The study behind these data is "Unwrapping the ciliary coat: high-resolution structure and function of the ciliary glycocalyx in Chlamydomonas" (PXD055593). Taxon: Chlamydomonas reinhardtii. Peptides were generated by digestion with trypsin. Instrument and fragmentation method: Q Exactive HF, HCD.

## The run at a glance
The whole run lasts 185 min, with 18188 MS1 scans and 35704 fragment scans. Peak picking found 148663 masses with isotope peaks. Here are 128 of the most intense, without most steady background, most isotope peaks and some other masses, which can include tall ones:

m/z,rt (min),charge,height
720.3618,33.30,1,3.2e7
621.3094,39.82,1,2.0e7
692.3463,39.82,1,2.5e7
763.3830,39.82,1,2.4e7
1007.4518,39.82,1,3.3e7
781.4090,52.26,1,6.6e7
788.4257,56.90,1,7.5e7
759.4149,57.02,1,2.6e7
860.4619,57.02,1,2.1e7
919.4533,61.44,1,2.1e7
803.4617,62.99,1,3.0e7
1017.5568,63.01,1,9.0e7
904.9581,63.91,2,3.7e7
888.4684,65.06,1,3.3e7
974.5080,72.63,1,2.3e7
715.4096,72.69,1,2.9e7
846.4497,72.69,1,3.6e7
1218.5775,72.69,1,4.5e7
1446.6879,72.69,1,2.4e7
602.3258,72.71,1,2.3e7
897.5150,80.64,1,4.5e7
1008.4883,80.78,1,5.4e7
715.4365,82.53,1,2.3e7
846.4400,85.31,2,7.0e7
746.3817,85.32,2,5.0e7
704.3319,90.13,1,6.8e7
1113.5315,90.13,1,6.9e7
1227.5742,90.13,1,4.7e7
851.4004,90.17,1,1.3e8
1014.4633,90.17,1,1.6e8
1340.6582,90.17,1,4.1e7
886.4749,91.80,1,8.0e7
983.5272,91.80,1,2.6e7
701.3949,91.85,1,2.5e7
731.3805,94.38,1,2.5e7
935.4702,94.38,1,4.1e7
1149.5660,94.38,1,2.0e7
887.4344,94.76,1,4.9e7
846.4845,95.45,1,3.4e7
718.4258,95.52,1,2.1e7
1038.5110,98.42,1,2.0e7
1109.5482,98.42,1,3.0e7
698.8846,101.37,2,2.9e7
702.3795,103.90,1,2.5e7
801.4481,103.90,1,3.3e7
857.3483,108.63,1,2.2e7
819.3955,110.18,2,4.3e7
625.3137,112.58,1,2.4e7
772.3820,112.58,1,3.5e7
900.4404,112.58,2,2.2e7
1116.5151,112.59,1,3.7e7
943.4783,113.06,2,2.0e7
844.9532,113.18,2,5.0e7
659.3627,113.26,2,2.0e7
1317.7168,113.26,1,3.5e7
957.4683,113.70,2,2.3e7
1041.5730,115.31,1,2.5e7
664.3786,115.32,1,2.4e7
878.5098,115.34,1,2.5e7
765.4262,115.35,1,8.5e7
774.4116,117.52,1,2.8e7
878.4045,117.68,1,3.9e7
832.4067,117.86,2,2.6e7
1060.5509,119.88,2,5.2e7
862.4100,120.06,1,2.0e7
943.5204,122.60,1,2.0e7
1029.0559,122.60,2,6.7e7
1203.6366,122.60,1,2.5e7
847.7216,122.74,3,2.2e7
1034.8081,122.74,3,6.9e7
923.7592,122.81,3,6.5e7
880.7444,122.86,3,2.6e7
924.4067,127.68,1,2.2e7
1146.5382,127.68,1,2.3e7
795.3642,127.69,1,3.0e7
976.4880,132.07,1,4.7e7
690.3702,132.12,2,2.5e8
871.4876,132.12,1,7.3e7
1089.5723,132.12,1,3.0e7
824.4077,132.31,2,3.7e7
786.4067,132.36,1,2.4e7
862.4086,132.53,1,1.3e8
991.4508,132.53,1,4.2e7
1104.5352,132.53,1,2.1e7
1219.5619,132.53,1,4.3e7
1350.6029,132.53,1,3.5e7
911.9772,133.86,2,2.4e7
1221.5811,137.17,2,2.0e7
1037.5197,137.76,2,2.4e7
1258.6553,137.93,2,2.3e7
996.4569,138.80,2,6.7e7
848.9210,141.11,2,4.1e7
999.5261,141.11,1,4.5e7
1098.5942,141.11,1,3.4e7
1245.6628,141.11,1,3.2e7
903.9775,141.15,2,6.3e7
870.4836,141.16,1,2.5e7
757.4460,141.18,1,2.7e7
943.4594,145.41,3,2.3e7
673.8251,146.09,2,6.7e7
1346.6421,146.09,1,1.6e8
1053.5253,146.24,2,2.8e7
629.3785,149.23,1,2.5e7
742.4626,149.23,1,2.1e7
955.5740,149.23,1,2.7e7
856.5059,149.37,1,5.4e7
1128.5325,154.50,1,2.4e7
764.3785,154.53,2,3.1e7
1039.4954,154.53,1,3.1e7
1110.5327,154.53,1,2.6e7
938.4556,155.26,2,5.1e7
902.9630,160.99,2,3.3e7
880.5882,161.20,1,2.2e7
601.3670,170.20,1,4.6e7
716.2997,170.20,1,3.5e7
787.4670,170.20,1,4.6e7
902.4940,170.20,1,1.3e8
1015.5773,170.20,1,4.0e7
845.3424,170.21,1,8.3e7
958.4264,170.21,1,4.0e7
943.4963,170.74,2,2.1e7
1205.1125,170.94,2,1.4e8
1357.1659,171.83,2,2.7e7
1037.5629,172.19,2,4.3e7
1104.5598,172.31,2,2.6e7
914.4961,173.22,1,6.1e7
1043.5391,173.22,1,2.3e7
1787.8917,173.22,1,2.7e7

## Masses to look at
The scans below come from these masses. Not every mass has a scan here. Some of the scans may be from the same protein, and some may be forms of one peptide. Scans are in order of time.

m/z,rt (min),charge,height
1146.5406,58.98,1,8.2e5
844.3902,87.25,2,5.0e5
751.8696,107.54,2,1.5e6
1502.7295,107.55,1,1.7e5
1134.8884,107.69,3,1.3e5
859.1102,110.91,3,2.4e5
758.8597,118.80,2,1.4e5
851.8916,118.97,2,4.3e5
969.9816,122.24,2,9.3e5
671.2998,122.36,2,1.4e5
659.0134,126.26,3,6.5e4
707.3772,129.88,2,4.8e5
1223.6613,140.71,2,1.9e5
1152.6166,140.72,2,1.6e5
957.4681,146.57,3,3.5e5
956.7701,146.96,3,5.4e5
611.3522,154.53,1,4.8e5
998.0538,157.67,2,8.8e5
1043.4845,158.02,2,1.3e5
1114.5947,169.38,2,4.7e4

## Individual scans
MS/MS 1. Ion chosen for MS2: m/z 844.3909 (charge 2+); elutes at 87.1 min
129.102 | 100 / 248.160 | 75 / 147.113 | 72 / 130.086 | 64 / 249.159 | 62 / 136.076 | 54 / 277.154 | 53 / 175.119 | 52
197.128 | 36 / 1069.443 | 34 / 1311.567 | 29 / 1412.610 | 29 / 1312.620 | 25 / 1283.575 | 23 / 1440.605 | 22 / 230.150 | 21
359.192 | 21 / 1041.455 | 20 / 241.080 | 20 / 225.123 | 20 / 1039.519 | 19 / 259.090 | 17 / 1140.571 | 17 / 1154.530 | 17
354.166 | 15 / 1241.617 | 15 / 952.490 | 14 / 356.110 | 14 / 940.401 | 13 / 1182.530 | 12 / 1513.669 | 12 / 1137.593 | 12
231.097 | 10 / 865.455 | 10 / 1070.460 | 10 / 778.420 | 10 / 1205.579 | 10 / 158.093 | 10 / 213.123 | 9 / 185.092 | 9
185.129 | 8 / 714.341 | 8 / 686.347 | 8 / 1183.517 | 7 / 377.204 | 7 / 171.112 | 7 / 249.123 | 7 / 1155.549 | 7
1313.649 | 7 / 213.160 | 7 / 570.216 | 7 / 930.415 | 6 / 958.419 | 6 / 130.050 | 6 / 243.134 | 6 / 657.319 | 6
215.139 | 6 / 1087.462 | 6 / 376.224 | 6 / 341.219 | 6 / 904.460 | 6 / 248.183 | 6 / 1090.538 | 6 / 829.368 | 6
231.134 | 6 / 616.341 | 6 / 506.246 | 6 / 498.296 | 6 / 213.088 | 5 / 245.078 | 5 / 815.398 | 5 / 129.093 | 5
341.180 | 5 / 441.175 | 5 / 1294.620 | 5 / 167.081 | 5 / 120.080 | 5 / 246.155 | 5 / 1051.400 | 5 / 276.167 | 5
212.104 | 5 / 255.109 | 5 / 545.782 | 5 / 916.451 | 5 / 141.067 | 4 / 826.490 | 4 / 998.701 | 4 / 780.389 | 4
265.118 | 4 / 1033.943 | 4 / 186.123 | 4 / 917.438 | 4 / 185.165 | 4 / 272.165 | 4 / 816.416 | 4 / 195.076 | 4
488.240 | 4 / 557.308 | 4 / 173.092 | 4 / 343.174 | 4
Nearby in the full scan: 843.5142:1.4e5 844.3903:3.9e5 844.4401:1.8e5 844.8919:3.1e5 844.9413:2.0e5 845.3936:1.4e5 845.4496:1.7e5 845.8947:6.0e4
First choice: (-17.03)-QLEEDADREIEETK
Reliability: near certain, 99%
Protein: Uncharacterized protein (CHLRE_04g217914v5, A0A2K3DTF4)
Assigned peaks: 129.102 (y1-H2O) | 248.160 (y2) | 147.113 (y1) | 130.086 (y1-NH3) | 197.128 (a2) | 1069.443 (b9) | 1311.567 (b11) | 1412.610 (a12) | 1283.575 (a11) | 1440.605 (b12) | 230.150 (y2-H2O) | 359.192 (y3-H2O) | 1041.455 (a9) | 225.123 (b2) | 1154.530 (a10) | 354.166 (b3) | 940.401 (b8) | 1182.530 (b10) | 1205.579 (y10) | 377.204 (y3) | 1090.538 (y9) | 231.134 (y2-NH3) | 506.246 (y4) | 488.240 (y4-H2O) | 343.174 (int. ADR)

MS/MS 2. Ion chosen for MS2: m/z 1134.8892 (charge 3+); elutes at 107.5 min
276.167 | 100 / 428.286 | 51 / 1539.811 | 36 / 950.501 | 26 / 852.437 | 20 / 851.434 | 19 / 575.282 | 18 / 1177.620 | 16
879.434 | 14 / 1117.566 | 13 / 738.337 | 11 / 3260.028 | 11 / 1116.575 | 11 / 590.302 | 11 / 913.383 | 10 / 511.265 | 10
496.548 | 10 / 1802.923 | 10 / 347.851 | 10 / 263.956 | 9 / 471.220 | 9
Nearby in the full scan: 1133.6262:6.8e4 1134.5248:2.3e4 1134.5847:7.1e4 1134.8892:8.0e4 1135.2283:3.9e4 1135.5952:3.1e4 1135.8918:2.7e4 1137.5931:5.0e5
First choice: ADVKDNVHYAEDGSVVYPAGHNIVLYSPDTR isolated at M+1
Reliability: very likely, 90%
Protein: Uncharacterized protein (CHLRE_04g217914v5, A0A2K3DTF4)
Assigned peaks: 276.167 (y2) | 1539.811 (y14) | 950.501 (y8) | 852.437 (y7 M+1) | 851.434 (y7) | 575.282 (y5) | 1177.620 (y10) | 879.434 (b8) | 738.337 (y6) | 471.220 (y4-NH3)

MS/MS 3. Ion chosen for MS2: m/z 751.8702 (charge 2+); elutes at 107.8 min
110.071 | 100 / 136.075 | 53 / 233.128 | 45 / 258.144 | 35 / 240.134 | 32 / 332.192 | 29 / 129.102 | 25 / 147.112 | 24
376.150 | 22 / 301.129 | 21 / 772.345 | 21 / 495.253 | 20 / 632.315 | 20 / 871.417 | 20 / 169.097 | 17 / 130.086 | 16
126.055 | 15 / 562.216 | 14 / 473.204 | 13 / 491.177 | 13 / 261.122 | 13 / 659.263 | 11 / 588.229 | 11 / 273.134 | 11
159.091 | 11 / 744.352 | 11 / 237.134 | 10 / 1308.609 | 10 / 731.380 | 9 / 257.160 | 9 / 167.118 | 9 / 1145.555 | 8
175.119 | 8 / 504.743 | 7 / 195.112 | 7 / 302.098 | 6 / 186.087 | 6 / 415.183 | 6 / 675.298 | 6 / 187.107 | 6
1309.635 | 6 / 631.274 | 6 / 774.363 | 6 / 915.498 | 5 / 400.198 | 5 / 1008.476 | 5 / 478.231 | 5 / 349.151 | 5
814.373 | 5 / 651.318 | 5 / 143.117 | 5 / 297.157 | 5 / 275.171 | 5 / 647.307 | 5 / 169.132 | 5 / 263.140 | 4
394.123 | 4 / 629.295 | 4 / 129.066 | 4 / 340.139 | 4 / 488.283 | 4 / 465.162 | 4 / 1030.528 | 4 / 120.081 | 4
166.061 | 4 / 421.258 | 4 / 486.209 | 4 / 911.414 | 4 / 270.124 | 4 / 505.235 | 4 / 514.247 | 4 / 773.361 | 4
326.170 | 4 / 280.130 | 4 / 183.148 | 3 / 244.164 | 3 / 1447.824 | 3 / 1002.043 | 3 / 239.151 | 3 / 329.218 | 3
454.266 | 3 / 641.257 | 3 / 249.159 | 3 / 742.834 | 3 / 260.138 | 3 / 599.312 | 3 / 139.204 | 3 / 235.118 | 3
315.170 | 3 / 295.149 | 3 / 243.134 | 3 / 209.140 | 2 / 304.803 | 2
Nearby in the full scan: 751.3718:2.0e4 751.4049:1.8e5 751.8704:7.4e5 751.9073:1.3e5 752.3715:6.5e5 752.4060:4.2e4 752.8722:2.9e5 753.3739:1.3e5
First choice: PPYDDAIVHYGQK
Reliability: near certain, 99%
Protein: Uncharacterized protein (CHLRE_13g564400v5, A8HRH3)
Assigned peaks: 110.071 (H immonium) | 136.075 (Y immonium) | 233.128 (int. PY-CO) | 258.144 (y2-NH3) | 332.192 (y3) | 129.102 (y1-H2O) | 147.112 (y1) | 376.150 (int. PYD) | 301.129 (int. HY) | 772.345 (b7) | 495.253 (y4) | 632.315 (y5) | 871.417 (b8) | 130.086 (y1-NH3) | 562.216 (int. PYDDA) | 473.204 (b4) | 491.177 (int. PYDD) | 261.122 (int. PY) | 659.263 (b6) | 588.229 (b5) | 273.134 (int. HY-CO) | 744.352 (a7) | 237.134 (int. VH) | 1308.609 (y11) | 731.380 (y6) | 257.160 (y2-H2O) | 167.118 (a2) | 1145.555 (y10) | 504.743 (b9²⁺) | 195.112 (b2) | 302.098 (int. DDA) | 186.087 (int. GQ) | 415.183 (int. DDAI) | 675.298 (int. PYDDAI) | 631.274 (a6) | 915.498 (y8) | 400.198 (int. VHY) | 1008.476 (b9) | 478.231 (y4-NH3) | 349.151 (int. YGQ) | 275.171 (y2) | 394.123 (int. YDD) | 465.162 (int. YDDA) | 1030.528 (y9) | 421.258 (int. AIVH) | 486.209 (int. HYGQ) | 641.257 (b6-H2O) | 315.170 (y3-NH3) | 209.140 (int. VH-CO)

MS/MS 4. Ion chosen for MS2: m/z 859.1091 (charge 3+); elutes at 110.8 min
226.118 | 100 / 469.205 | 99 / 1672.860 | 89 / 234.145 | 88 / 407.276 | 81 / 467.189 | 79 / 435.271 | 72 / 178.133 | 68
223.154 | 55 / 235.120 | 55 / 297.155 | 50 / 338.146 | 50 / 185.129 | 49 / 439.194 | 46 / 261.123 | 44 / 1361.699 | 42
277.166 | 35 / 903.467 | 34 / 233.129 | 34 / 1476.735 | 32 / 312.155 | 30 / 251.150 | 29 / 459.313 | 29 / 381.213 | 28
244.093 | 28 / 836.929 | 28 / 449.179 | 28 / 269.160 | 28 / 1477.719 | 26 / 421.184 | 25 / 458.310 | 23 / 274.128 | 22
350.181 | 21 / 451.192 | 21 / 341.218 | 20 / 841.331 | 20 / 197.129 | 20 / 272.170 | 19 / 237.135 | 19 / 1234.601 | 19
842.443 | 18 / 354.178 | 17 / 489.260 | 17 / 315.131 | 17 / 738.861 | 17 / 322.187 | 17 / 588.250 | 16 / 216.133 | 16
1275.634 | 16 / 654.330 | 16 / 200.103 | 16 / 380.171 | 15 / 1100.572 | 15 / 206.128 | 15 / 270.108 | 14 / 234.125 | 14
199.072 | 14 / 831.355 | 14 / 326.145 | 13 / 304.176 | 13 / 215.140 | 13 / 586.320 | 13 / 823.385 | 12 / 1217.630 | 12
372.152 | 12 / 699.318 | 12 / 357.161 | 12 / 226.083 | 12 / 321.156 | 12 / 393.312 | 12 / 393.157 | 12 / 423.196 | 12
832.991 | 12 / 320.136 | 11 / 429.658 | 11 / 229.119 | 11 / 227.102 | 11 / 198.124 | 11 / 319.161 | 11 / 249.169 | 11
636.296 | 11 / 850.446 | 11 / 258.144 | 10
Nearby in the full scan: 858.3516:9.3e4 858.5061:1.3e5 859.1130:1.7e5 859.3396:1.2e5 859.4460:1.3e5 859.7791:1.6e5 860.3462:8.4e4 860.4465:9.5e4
First choice: LALHPGAAGDPVDSGGGPRPVC(+57.02)LFSK
Reliability: very likely, 90%
Protein: Uncharacterized protein (CHLRE_13g564400v5, A8HRH3)
Assigned peaks: 226.118 (int. PGA) | 469.205 (int. PGAAGD) | 1672.860 (y16) | 234.145 (y2) | 407.276 (a4) | 435.271 (b4) | 297.155 (int. PGAA) | 185.129 (b2) | 1361.699 (y13) | 903.467 (b10) | 1476.735 (y14) | 312.155 (int. DPV) | 381.213 (y3) | 244.093 (int. AGD) | 836.929 (y16²⁺) | 354.178 (int. PGAAG) | 315.131 (int. AAGD) | 738.861 (y14²⁺) | 322.187 (int. ALH) | 216.133 (y2-H2O) | 654.330 (y5) | 200.103 (int. GAA) | 270.108 (int. GDP) | 357.161 (int. PVC(+57.02)) | 850.446 (y7)

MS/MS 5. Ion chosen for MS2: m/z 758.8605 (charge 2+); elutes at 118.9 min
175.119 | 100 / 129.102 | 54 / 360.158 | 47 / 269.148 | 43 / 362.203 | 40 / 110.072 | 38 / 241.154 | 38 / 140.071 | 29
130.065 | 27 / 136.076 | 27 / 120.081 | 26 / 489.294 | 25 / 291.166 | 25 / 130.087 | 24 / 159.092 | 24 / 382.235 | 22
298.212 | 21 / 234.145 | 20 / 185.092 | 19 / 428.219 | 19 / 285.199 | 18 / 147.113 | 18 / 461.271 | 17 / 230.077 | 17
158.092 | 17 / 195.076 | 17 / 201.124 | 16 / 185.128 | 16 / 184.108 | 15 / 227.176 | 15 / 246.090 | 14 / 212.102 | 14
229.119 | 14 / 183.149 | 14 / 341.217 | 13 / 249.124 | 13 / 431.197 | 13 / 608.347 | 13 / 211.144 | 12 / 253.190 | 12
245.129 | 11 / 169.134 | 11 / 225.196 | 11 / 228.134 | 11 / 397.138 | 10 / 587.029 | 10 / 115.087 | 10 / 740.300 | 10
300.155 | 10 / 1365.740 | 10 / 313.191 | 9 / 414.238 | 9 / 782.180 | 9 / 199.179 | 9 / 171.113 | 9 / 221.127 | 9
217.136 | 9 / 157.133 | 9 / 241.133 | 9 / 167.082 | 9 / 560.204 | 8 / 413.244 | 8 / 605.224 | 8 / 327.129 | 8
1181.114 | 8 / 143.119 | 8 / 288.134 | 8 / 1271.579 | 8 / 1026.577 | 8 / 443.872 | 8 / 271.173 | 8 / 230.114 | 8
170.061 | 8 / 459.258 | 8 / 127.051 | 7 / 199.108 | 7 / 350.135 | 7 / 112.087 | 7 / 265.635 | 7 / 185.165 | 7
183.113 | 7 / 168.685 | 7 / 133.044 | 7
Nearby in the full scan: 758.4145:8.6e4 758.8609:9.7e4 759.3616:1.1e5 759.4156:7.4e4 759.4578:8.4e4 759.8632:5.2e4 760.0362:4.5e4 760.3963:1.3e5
First choice: QTDNYWTFVAGSK
Reliability: near certain, 99%
Protein: Uncharacterized protein (CHLRE_13g564400v5, A8HRH3)
Assigned peaks: 129.102 (y1-H2O) | 362.203 (y4) | 136.076 (Y immonium) | 120.081 (F immonium) | 291.166 (y3) | 130.087 (y1-NH3) | 159.092 (W immonium) | 234.145 (y2) | 147.113 (y1) | 461.271 (y5) | 212.102 (b2-H2O) | 228.134 (int. VAG) | 605.224 (b5-NH3) | 327.129 (b3-H2O) | 230.114 (b2)

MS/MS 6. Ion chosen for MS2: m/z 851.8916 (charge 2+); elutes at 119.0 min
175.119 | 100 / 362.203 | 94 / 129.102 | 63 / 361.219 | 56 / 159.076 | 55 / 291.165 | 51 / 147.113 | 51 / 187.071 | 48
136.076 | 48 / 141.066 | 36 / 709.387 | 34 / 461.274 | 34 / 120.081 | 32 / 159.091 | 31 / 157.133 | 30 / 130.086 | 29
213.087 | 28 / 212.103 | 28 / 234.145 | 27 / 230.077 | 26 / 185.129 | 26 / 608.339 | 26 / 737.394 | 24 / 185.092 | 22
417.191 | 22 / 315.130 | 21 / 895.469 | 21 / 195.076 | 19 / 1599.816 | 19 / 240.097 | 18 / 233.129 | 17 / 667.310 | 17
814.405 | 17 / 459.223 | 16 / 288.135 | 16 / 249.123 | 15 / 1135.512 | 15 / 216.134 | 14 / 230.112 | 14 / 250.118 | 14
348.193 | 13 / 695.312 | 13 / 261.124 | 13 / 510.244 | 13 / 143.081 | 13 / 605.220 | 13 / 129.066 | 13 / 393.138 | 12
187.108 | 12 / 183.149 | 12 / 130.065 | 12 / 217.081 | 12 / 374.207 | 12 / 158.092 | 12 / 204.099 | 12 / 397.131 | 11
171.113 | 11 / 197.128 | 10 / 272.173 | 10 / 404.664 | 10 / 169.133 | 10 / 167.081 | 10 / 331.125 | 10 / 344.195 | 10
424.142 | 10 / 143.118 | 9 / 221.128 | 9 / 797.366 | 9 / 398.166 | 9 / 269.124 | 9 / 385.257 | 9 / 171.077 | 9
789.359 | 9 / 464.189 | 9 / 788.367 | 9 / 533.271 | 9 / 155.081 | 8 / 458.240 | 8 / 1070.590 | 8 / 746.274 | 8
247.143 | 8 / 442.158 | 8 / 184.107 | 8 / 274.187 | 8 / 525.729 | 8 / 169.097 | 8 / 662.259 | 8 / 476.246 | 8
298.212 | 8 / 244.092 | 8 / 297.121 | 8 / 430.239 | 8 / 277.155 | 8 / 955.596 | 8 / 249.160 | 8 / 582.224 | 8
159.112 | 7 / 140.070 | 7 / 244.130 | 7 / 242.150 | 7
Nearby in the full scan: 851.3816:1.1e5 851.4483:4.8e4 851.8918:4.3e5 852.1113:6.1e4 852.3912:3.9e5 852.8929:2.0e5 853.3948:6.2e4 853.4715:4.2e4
Compared with scan 5, the neutral mass is about 186.06 Da heavier. Recurring here: scan 5's y1, y2, y3, y4 and y5.
First choice: GEQTDNYWTFVAGSK
Reliability: near certain, 99%
Protein: Uncharacterized protein (CHLRE_13g564400v5, A8HRH3)
Assigned peaks: 362.203 (y4) | 129.102 (y1-H2O) | 159.076 (a2) | 291.165 (y3) | 147.113 (y1) | 187.071 (b2) | 136.076 (Y immonium) | 709.387 (y7) | 461.274 (y5) | 120.081 (F immonium) | 159.091 (W immonium) | 130.086 (y1-NH3) | 234.145 (y2) | 608.339 (y6) | 315.130 (b3) | 895.469 (y8) | 216.134 (y2-H2O) | 348.193 (int. TFV) | 393.138 (int. DNY) | 331.125 (int. TDN) | 344.195 (y4-H2O) | 398.166 (b4-H2O) | 464.189 (int. NYW) | 297.121 (b3-H2O)

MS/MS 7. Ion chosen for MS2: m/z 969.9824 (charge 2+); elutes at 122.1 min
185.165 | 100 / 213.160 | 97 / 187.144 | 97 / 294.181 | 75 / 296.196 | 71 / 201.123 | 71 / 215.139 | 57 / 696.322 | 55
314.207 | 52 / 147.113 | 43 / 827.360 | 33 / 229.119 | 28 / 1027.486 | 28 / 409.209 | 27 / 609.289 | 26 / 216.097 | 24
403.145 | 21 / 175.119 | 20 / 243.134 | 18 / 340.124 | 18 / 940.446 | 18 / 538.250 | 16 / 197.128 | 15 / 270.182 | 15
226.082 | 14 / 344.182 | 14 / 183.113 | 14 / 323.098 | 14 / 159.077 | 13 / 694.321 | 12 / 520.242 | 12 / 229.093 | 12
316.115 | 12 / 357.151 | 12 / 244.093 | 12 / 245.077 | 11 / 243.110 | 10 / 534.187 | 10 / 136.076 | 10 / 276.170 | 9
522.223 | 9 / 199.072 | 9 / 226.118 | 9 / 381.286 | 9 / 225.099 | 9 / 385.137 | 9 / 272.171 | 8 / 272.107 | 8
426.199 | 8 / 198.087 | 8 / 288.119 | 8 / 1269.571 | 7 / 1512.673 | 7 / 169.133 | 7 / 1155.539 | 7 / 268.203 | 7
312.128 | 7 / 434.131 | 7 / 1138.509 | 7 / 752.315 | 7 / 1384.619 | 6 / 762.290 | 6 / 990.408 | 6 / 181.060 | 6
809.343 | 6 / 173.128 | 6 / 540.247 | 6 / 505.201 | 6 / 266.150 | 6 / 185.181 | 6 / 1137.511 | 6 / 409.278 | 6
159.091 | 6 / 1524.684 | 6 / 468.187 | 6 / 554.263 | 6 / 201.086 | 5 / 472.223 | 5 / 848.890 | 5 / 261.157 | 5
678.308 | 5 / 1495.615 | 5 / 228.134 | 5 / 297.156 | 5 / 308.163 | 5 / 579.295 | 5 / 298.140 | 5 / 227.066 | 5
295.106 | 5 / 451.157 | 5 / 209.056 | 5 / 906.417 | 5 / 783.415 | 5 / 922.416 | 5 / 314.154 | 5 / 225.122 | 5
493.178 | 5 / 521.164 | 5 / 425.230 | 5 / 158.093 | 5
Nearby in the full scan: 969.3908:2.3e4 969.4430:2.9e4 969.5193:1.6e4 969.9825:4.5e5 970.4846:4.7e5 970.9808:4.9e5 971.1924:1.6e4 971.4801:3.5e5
First choice: LVTLENNQSLMSAEDFK
Reliability: near certain, 99%
Protein: Uncharacterized protein (CHLRE_13g564400v5, A8HRH3)
Assigned peaks: 185.165 (a2) | 213.160 (b2) | 187.144 (int. TL-CO) | 294.181 (y2) | 296.196 (b3-H2O) | 201.123 (int. VT) | 215.139 (int. TL) | 696.322 (y6) | 314.207 (b3) | 147.113 (y1) | 827.360 (y7) | 1027.486 (y9) | 409.209 (y3) | 609.289 (y5) | 216.097 (int. QS) | 403.145 (int. SAED) | 243.134 (int. LE) | 940.446 (y8) | 538.250 (y4) | 197.128 (int. TL-H2O) | 226.082 (int. EN-H2O) | 344.182 (int. TLE) | 183.113 (int. VT-H2O) | 159.077 (int. SA) | 520.242 (y4-H2O) | 229.093 (int. NN) | 316.115 (int. AED) | 357.151 (int. NNQ) | 244.093 (int. EN) | 245.077 (int. ED) | 243.110 (int. NQ) | 276.170 (y2-H2O) | 198.087 (int. QS-H2O) | 288.119 (int. SAE) | 1269.571 (y11) | 1512.673 (y13) | 1155.539 (y10) | 1138.509 (y10-NH3) | 809.343 (y7-H2O) | 173.128 (int. VT-CO) | 1137.511 (y10-H2O) | 409.278 (b4-H2O) | 201.086 (int. AE) | 678.308 (y6-H2O) | 227.066 (int. ED-H2O) | 225.122 (int. LE-H2O)

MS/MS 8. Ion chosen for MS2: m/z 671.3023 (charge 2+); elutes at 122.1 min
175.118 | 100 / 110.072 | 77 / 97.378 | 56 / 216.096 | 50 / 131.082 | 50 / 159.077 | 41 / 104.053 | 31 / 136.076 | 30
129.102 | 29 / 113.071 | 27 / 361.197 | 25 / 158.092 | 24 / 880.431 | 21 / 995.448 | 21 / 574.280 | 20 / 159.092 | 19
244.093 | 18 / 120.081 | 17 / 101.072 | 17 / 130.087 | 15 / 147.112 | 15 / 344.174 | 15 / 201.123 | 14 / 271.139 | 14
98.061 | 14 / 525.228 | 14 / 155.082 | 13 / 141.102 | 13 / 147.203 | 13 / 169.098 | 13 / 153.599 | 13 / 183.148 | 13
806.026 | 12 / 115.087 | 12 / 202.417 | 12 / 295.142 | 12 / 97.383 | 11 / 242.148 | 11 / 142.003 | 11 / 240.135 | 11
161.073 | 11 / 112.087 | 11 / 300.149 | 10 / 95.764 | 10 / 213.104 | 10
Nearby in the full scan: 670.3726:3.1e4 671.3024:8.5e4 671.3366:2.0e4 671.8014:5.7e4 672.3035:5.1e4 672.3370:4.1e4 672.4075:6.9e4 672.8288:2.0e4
First choice: SAGMDGAVYEWR
Reliability: near certain, 99%
Protein: Uncharacterized protein (CHLRE_04g217914v5, A0A2K3DTF4)
Assigned peaks: 175.118 (y1) | 216.096 (b3) | 131.082 (a2) | 159.077 (b2) | 104.053 (M immonium) | 136.076 (Y immonium) | 361.197 (y2) | 158.092 (y1-NH3) | 880.431 (y7) | 995.448 (y8) | 159.092 (W immonium) | 244.093 (int. DGA) | 344.174 (y2-NH3) | 112.087 (R-NH3 immonium)

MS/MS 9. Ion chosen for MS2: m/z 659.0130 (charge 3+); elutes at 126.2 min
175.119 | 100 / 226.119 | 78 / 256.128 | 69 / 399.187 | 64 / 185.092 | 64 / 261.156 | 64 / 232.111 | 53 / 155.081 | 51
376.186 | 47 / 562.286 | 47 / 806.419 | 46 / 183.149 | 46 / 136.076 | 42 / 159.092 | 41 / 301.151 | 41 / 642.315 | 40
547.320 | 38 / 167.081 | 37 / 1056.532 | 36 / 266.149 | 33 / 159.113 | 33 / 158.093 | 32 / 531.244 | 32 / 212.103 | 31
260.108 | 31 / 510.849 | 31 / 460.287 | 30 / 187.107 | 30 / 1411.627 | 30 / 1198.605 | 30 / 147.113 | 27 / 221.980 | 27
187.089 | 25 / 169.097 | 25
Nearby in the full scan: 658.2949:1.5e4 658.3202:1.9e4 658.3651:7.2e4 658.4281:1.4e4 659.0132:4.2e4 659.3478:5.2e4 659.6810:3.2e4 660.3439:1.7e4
First choice: PGTLESEGITAIC(+57.02)VSANKK
Reliability: very likely, 90%
Protein: Uncharacterized protein (CHLRE_04g217914v5, A0A2K3DTF4)
Assigned peaks: 256.128 (b3) | 155.081 (b2) | 806.419 (y7) | 547.320 (y5) | 460.287 (y4) | 147.113 (y1)

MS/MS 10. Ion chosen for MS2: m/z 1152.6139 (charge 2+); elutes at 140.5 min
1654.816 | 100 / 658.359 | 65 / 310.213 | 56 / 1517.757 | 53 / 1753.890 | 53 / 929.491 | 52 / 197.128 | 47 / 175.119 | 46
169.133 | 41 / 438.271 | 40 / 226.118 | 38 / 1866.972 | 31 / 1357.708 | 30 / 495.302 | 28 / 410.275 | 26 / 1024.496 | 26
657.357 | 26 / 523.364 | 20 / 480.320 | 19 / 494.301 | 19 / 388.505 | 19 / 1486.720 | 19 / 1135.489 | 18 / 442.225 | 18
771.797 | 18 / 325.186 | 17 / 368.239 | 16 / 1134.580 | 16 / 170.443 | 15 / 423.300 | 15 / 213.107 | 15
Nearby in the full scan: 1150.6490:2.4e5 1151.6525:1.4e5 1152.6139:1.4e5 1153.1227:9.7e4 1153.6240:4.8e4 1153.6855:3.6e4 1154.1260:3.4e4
First choice: GAPVLLVHC(+57.02)ATQKPLC(+57.02)LEAAR
Reliability: very likely, 90%
Protein: Uncharacterized protein (CHLRE_13g564400v5, A8HRH3)
Assigned peaks: 1654.816 (y14) | 310.213 (int. PVL) | 1517.757 (y13) | 1753.890 (y15) | 929.491 (y8) | 197.128 (int. PV) | 175.119 (y1) | 169.133 (int. PV-CO) | 438.271 (b5) | 226.118 (b3) | 1866.972 (y16) | 410.275 (a5) | 325.186 (b4)

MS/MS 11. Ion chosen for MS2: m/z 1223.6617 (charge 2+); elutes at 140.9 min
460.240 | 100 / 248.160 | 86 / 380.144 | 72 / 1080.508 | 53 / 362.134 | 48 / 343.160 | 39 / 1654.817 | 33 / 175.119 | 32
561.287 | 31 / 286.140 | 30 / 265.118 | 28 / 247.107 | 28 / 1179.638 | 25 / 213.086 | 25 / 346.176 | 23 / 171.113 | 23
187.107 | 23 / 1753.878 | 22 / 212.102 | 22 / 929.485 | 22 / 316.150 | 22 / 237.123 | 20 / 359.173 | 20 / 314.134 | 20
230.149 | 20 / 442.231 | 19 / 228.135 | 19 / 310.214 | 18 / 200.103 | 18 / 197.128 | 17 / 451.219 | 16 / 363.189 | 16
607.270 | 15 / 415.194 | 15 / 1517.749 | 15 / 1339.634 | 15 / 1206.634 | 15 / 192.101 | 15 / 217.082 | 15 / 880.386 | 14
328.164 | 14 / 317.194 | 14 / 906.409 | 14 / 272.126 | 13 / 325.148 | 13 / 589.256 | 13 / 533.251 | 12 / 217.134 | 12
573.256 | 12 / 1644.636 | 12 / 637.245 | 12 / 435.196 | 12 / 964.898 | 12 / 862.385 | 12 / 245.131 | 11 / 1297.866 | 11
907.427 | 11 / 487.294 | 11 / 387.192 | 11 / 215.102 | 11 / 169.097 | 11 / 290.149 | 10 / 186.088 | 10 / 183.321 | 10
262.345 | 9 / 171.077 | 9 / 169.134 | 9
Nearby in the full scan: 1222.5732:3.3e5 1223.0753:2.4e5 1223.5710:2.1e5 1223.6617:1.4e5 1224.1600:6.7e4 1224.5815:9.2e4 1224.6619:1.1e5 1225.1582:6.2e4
Compared with scan 10, the neutral mass is about 142.10 Da heavier. The two peak together, so the shorter may have broken off the longer in the ion source. Recurring here: scan 10's y1, y8, y13, y14 and y15.
First choice: AAGAPVLLVHC(+57.02)ATQKPLC(+57.02)LEAAR
Reliability: likely, 80%
Protein: Uncharacterized protein (CHLRE_13g564400v5, A8HRH3), if the peptide is right
Assigned peaks: 1654.817 (y14) | 175.119 (y1) | 1179.638 (y22-NH3²⁺) | 1753.878 (y15) | 929.485 (y8) | 200.103 (b3) | 1517.749 (y13) | 317.194 (y3)

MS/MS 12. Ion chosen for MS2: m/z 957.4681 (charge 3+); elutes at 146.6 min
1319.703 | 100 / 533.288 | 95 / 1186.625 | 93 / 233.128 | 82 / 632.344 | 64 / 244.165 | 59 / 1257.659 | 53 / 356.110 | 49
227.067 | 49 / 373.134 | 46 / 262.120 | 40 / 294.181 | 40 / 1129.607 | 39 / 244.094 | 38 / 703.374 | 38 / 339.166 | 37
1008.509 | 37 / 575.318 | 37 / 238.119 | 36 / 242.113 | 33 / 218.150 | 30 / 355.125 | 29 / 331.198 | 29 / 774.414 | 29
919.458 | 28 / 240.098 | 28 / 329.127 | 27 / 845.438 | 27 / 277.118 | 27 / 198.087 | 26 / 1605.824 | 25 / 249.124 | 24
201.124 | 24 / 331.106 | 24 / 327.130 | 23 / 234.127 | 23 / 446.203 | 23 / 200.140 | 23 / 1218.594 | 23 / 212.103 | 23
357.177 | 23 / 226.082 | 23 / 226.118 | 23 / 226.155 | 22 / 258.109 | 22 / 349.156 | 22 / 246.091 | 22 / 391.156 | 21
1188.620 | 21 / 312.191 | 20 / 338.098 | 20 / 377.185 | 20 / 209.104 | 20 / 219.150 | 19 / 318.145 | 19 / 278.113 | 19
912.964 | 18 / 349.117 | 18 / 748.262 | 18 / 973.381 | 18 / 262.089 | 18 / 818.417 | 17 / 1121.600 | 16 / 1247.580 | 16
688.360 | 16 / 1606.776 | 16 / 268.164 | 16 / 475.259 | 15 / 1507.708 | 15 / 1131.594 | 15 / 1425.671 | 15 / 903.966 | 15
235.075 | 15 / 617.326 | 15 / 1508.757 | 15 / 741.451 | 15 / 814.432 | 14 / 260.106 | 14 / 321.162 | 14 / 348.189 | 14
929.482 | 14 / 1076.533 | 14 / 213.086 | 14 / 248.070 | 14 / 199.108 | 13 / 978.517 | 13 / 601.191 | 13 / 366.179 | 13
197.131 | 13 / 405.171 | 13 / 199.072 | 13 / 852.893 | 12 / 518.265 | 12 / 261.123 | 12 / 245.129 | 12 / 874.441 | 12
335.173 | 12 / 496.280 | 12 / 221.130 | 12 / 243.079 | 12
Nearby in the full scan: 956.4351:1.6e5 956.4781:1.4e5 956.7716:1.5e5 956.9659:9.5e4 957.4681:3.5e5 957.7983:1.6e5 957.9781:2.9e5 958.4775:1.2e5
First choice: QDEMNFEVLGTPNHAGPITGLDVC(+57.02)VR isolated at M+1
Reliability: very likely, 85%
Protein: Uncharacterized protein (CHLRE_04g217914v5, A0A2K3DTF4)
Assigned peaks: 533.288 (y4) | 1186.625 (y11) | 1257.659 (y12) | 356.110 (b3-NH3) | 227.067 (b2-NH3) | 373.134 (b3) | 294.181 (int. PIT-H2O) | 1129.607 (y10) | 244.094 (b2) | 355.125 (b3-H2O) | 919.458 (y8) | 845.438 (y16-NH3²⁺) | 1605.824 (y15) | 1218.594 (b23²⁺) | 226.082 (b2-H2O) | 226.118 (int. AGP) | 312.191 (int. PIT) | 748.262 (b6-NH3) | 818.417 (y7) | 268.164 (int. GPI) | 1508.757 (y14) | 601.191 (b5-NH3)

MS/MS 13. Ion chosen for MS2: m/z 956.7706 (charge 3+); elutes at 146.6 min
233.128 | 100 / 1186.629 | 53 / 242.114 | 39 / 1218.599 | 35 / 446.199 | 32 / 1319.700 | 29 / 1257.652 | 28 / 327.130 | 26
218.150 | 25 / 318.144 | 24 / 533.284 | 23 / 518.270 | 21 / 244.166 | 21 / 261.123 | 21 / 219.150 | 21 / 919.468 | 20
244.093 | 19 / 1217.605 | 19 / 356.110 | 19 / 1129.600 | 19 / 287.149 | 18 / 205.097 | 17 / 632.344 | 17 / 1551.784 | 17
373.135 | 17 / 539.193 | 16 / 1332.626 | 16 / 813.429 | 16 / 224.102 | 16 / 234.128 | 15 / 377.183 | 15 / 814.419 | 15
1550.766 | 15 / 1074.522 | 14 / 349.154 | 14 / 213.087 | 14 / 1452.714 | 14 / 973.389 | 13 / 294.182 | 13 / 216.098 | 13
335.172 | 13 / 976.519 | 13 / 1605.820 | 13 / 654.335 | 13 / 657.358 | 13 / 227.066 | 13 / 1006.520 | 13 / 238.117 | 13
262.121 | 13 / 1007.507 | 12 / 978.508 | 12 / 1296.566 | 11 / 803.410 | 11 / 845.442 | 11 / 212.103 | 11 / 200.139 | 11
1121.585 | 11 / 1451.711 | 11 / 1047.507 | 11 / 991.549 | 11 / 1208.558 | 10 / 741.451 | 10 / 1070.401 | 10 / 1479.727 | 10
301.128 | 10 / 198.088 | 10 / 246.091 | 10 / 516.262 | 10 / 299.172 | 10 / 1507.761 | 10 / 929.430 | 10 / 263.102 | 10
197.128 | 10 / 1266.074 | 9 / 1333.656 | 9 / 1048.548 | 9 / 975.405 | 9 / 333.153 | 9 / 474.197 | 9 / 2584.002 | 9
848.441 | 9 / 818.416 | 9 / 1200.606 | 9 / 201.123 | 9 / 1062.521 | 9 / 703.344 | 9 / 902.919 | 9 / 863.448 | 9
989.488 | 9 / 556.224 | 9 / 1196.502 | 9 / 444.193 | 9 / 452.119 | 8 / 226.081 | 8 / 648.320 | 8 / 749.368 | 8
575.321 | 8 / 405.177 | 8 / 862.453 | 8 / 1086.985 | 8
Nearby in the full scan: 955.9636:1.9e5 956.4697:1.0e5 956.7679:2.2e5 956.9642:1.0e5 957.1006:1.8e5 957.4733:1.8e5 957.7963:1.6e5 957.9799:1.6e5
First choice: (-17.03)-QDEM(+15.99)NFEVLGTPNHAGPITGLDVC(+57.02)VR
Reliability: very likely, 90%
Protein: Uncharacterized protein (CHLRE_04g217914v5, A0A2K3DTF4)
Assigned peaks: 1186.629 (y11) | 1257.652 (y12) | 533.284 (y4) | 919.468 (y8) | 356.110 (b3) | 1129.600 (y10) | 1605.820 (y15) | 227.066 (b2) | 1296.566 (b12-CH4SO) | 803.410 (y15²⁺) | 516.262 (y4-NH3) | 818.416 (y7) | 648.320 (y5)

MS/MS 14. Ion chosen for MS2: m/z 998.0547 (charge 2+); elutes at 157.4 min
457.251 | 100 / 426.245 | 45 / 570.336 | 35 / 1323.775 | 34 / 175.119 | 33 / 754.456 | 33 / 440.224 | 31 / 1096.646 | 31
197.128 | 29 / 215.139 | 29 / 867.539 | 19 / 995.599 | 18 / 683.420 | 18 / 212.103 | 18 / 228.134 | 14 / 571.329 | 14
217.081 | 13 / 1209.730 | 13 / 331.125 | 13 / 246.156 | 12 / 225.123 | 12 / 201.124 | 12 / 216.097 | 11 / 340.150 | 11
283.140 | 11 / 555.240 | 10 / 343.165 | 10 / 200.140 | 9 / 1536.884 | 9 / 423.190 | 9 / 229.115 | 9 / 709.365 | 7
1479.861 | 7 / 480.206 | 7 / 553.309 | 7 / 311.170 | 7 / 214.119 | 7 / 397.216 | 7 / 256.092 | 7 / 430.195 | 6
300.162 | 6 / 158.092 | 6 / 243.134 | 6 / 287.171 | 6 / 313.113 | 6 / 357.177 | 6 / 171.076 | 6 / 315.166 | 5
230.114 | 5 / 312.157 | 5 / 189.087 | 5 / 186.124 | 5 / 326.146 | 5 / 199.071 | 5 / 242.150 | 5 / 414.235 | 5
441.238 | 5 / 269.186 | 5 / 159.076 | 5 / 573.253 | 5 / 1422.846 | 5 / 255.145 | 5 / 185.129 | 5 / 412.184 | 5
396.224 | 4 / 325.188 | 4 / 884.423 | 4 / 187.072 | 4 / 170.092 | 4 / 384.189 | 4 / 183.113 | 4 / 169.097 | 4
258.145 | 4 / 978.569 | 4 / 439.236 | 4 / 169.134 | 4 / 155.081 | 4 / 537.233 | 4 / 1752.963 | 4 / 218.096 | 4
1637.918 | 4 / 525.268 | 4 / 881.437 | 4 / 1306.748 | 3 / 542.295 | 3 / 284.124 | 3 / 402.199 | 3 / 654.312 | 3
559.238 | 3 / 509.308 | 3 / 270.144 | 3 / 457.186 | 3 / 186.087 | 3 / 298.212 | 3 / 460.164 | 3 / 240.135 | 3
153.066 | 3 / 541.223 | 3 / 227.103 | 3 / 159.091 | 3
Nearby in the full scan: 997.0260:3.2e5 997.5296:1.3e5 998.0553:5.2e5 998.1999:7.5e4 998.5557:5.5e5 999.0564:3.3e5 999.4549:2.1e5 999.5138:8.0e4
First choice: EIDTGGVNLTQLALLPNAR
Reliability: near certain, 99%
Protein: Uncharacterized protein (CHLRE_04g217914v5, A0A2K3DTF4)
Assigned peaks: 457.251 (y4) | 570.336 (y5) | 1323.775 (y12) | 175.119 (y1) | 754.456 (y7) | 440.224 (y4-NH3) | 1096.646 (y10) | 215.139 (a2) | 867.539 (y8) | 995.599 (y9) | 683.420 (y6) | 212.103 (int. PN) | 228.134 (int. NL) | 217.081 (int. DT) | 1209.730 (y11) | 331.125 (int. DTGG) | 246.156 (y2) | 225.123 (b2-H2O) | 216.097 (int. TGG) | 340.150 (b3-H2O) | 283.140 (int. PNA) | 555.240 (b6-H2O) | 200.140 (int. NL-CO) | 1536.884 (y15) | 1479.861 (y14) | 553.309 (y5-NH3) | 214.119 (int. VN) | 158.092 (y1-NH3) | 243.134 (b2) | 315.166 (int. TGGV) | 230.114 (int. TQ) | 189.087 (int. DT-CO) | 186.124 (int. VN-CO) | 199.071 (int. DT-H2O) | 242.150 (int. QL) | 414.235 (int. TQLA) | 159.076 (int. TG) | 573.253 (b6) | 1422.846 (y13) | 185.129 (int. LA) | 396.224 (int. LPNA) | 325.188 (int. LPN) | 978.569 (y9-NH3) | 1752.963 (y17) | 1637.918 (y16) | 881.437 (b9-H2O) | 1306.748 (y12-NH3) | 654.312 (b7-H2O) | 186.087 (int. NA) | 298.212 (int. LAL)

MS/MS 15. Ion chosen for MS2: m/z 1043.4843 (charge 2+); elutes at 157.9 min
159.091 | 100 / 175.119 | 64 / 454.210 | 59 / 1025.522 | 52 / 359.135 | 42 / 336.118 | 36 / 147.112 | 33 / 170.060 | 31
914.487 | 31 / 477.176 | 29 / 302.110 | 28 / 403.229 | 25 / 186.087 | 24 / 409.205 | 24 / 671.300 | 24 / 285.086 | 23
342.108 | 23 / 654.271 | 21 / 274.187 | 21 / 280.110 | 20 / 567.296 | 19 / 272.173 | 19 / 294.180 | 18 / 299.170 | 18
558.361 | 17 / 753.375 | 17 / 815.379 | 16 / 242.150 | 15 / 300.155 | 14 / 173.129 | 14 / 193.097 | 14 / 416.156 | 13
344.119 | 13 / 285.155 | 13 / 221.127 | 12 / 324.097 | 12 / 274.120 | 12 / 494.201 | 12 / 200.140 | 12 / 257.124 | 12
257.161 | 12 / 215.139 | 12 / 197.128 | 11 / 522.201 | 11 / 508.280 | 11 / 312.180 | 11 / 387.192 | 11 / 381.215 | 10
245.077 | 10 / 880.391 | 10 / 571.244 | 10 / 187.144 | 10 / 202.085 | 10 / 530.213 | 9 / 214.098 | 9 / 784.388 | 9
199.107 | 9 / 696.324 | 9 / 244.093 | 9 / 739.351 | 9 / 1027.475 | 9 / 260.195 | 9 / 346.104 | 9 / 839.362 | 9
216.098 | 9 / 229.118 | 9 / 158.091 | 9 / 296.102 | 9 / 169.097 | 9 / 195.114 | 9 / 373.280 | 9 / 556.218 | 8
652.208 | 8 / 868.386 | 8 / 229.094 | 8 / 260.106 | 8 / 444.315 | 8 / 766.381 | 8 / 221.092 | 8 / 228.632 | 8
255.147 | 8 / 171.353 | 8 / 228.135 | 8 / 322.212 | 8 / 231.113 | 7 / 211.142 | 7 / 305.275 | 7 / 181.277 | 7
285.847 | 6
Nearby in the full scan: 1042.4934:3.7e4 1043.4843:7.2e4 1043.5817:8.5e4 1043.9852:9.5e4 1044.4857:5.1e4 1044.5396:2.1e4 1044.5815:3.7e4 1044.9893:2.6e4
First choice: WDGYLQGVANNDWIC(+57.02)FK
Reliability: near certain, 99%
Protein: Pherophorin-C3 protein (CHLRE_06g278162v5, Q3HTK4)
Assigned peaks: 159.091 (W immonium) | 454.210 (y3) | 359.135 (b3) | 336.118 (int. DGY) | 147.112 (y1) | 302.110 (b2) | 567.296 (y4) | 294.180 (y2) | 299.170 (int. LQG) | 753.375 (y5) | 416.156 (int. NDW) | 344.119 (int. NND) | 285.155 (int. QGV) | 274.120 (a2) | 494.201 (a4) | 522.201 (b4) | 868.386 (y6) | 228.135 (int. GVA)

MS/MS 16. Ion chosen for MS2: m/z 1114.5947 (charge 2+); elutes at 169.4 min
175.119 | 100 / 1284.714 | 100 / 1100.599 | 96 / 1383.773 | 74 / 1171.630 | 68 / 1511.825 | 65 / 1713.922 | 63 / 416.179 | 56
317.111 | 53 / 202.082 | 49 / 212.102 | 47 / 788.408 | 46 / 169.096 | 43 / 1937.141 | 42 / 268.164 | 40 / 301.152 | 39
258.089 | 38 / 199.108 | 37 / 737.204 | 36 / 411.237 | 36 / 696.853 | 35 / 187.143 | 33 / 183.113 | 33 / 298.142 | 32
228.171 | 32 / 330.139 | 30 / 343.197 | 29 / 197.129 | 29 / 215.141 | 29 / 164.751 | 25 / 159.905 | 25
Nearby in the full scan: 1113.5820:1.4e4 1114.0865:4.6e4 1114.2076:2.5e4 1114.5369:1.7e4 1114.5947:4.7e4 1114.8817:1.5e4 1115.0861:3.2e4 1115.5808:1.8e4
First choice: DSGGVVNSGAVLAGAAIAASMGPVR isolated at M+1
Reliability: likely, 70%
Other candidates: DSGGVVN(+0.98)SGAVLAGAAIAASMGPVR - long shot, 15%
The 1 Da shift has two readings: isotope or deamidation.
Protein: Uncharacterized protein (CHLRE_04g217914v5, A0A2K3DTF4)
Assigned peaks, assuming the first: 175.119 (y1) | 1284.714 (y14) | 1100.599 (y12) | 1383.773 (y15) | 1171.630 (y13) | 1511.825 (y17) | 416.179 (b5) | 317.111 (b4) | 202.082 (int. NS) | 788.408 (y8) | 301.152 (int. VNS) | 411.237 (y4-NH3) | 343.197 (int. IAAS) | 197.129 (int. PV)

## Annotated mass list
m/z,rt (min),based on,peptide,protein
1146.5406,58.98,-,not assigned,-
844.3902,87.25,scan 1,(-17.03)-QLEEDADREIEETK,Uncharacterized protein (A0A2K3DTF4)
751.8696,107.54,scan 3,PPYDDAIVHYGQK,Uncharacterized protein (A8HRH3)
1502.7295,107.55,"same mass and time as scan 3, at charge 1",PPYDDAIVHYGQK,Uncharacterized protein (A8HRH3)
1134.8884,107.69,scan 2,ADVKDNVHYAEDGSVVYPAGHNIVLYSPDTR isolated at M+1,Uncharacterized protein (A0A2K3DTF4)
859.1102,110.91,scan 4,LALHPGAAGDPVDSGGGPRPVC(+57.02)LFSK,Uncharacterized protein (A8HRH3)
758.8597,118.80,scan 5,QTDNYWTFVAGSK,Uncharacterized protein (A8HRH3)
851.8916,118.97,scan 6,GEQTDNYWTFVAGSK,Uncharacterized protein (A8HRH3)
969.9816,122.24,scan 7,LVTLENNQSLMSAEDFK,Uncharacterized protein (A8HRH3)
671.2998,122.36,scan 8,SAGMDGAVYEWR,Uncharacterized protein (A0A2K3DTF4)
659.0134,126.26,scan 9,PGTLESEGITAIC(+57.02)VSANKK,Uncharacterized protein (A0A2K3DTF4)
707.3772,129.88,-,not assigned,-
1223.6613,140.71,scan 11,AAGAPVLLVHC(+57.02)ATQKPLC(+57.02)LEAAR (uncertain),"Uncharacterized protein (A8HRH3), if the peptide is right"
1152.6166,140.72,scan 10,GAPVLLVHC(+57.02)ATQKPLC(+57.02)LEAAR,Uncharacterized protein (A8HRH3)
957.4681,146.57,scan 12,QDEMNFEVLGTPNHAGPITGLDVC(+57.02)VR isolated at M+1,Uncharacterized protein (A0A2K3DTF4)
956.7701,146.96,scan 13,(-17.03)-QDEM(+15.99)NFEVLGTPNHAGPITGLDVC(+57.02)VR,Uncharacterized protein (A0A2K3DTF4)
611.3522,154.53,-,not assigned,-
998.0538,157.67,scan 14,EIDTGGVNLTQLALLPNAR,Uncharacterized protein (A0A2K3DTF4)
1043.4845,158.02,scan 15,WDGYLQGVANNDWIC(+57.02)FK,Pherophorin-C3 protein (Q3HTK4)
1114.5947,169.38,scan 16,DSGGVVNSGAVLAGAAIAASMGPVR isolated at M+1 (uncertain),Uncharacterized protein (A0A2K3DTF4)

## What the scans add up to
- Scans 1, 2, 8, 9, 12, 13, 14 and 16: 7 peptides of Uncharacterized protein (CHLRE_04g217914v5, A0A2K3DTF4). These scans cover residues 16-46, 52-70, 327-352, 482-493, 547-565, 830-843 and 1257-1281 of its 1316 residues.
- Scans 3, 4, 5, 6, 7 and 10: 6 peptides of Uncharacterized protein (CHLRE_13g564400v5, A8HRH3). These scans cover residues 132-144, 147-172, 222-242, 282-296 and 335-351 of its 403 residues. Scan 11 may belong here too.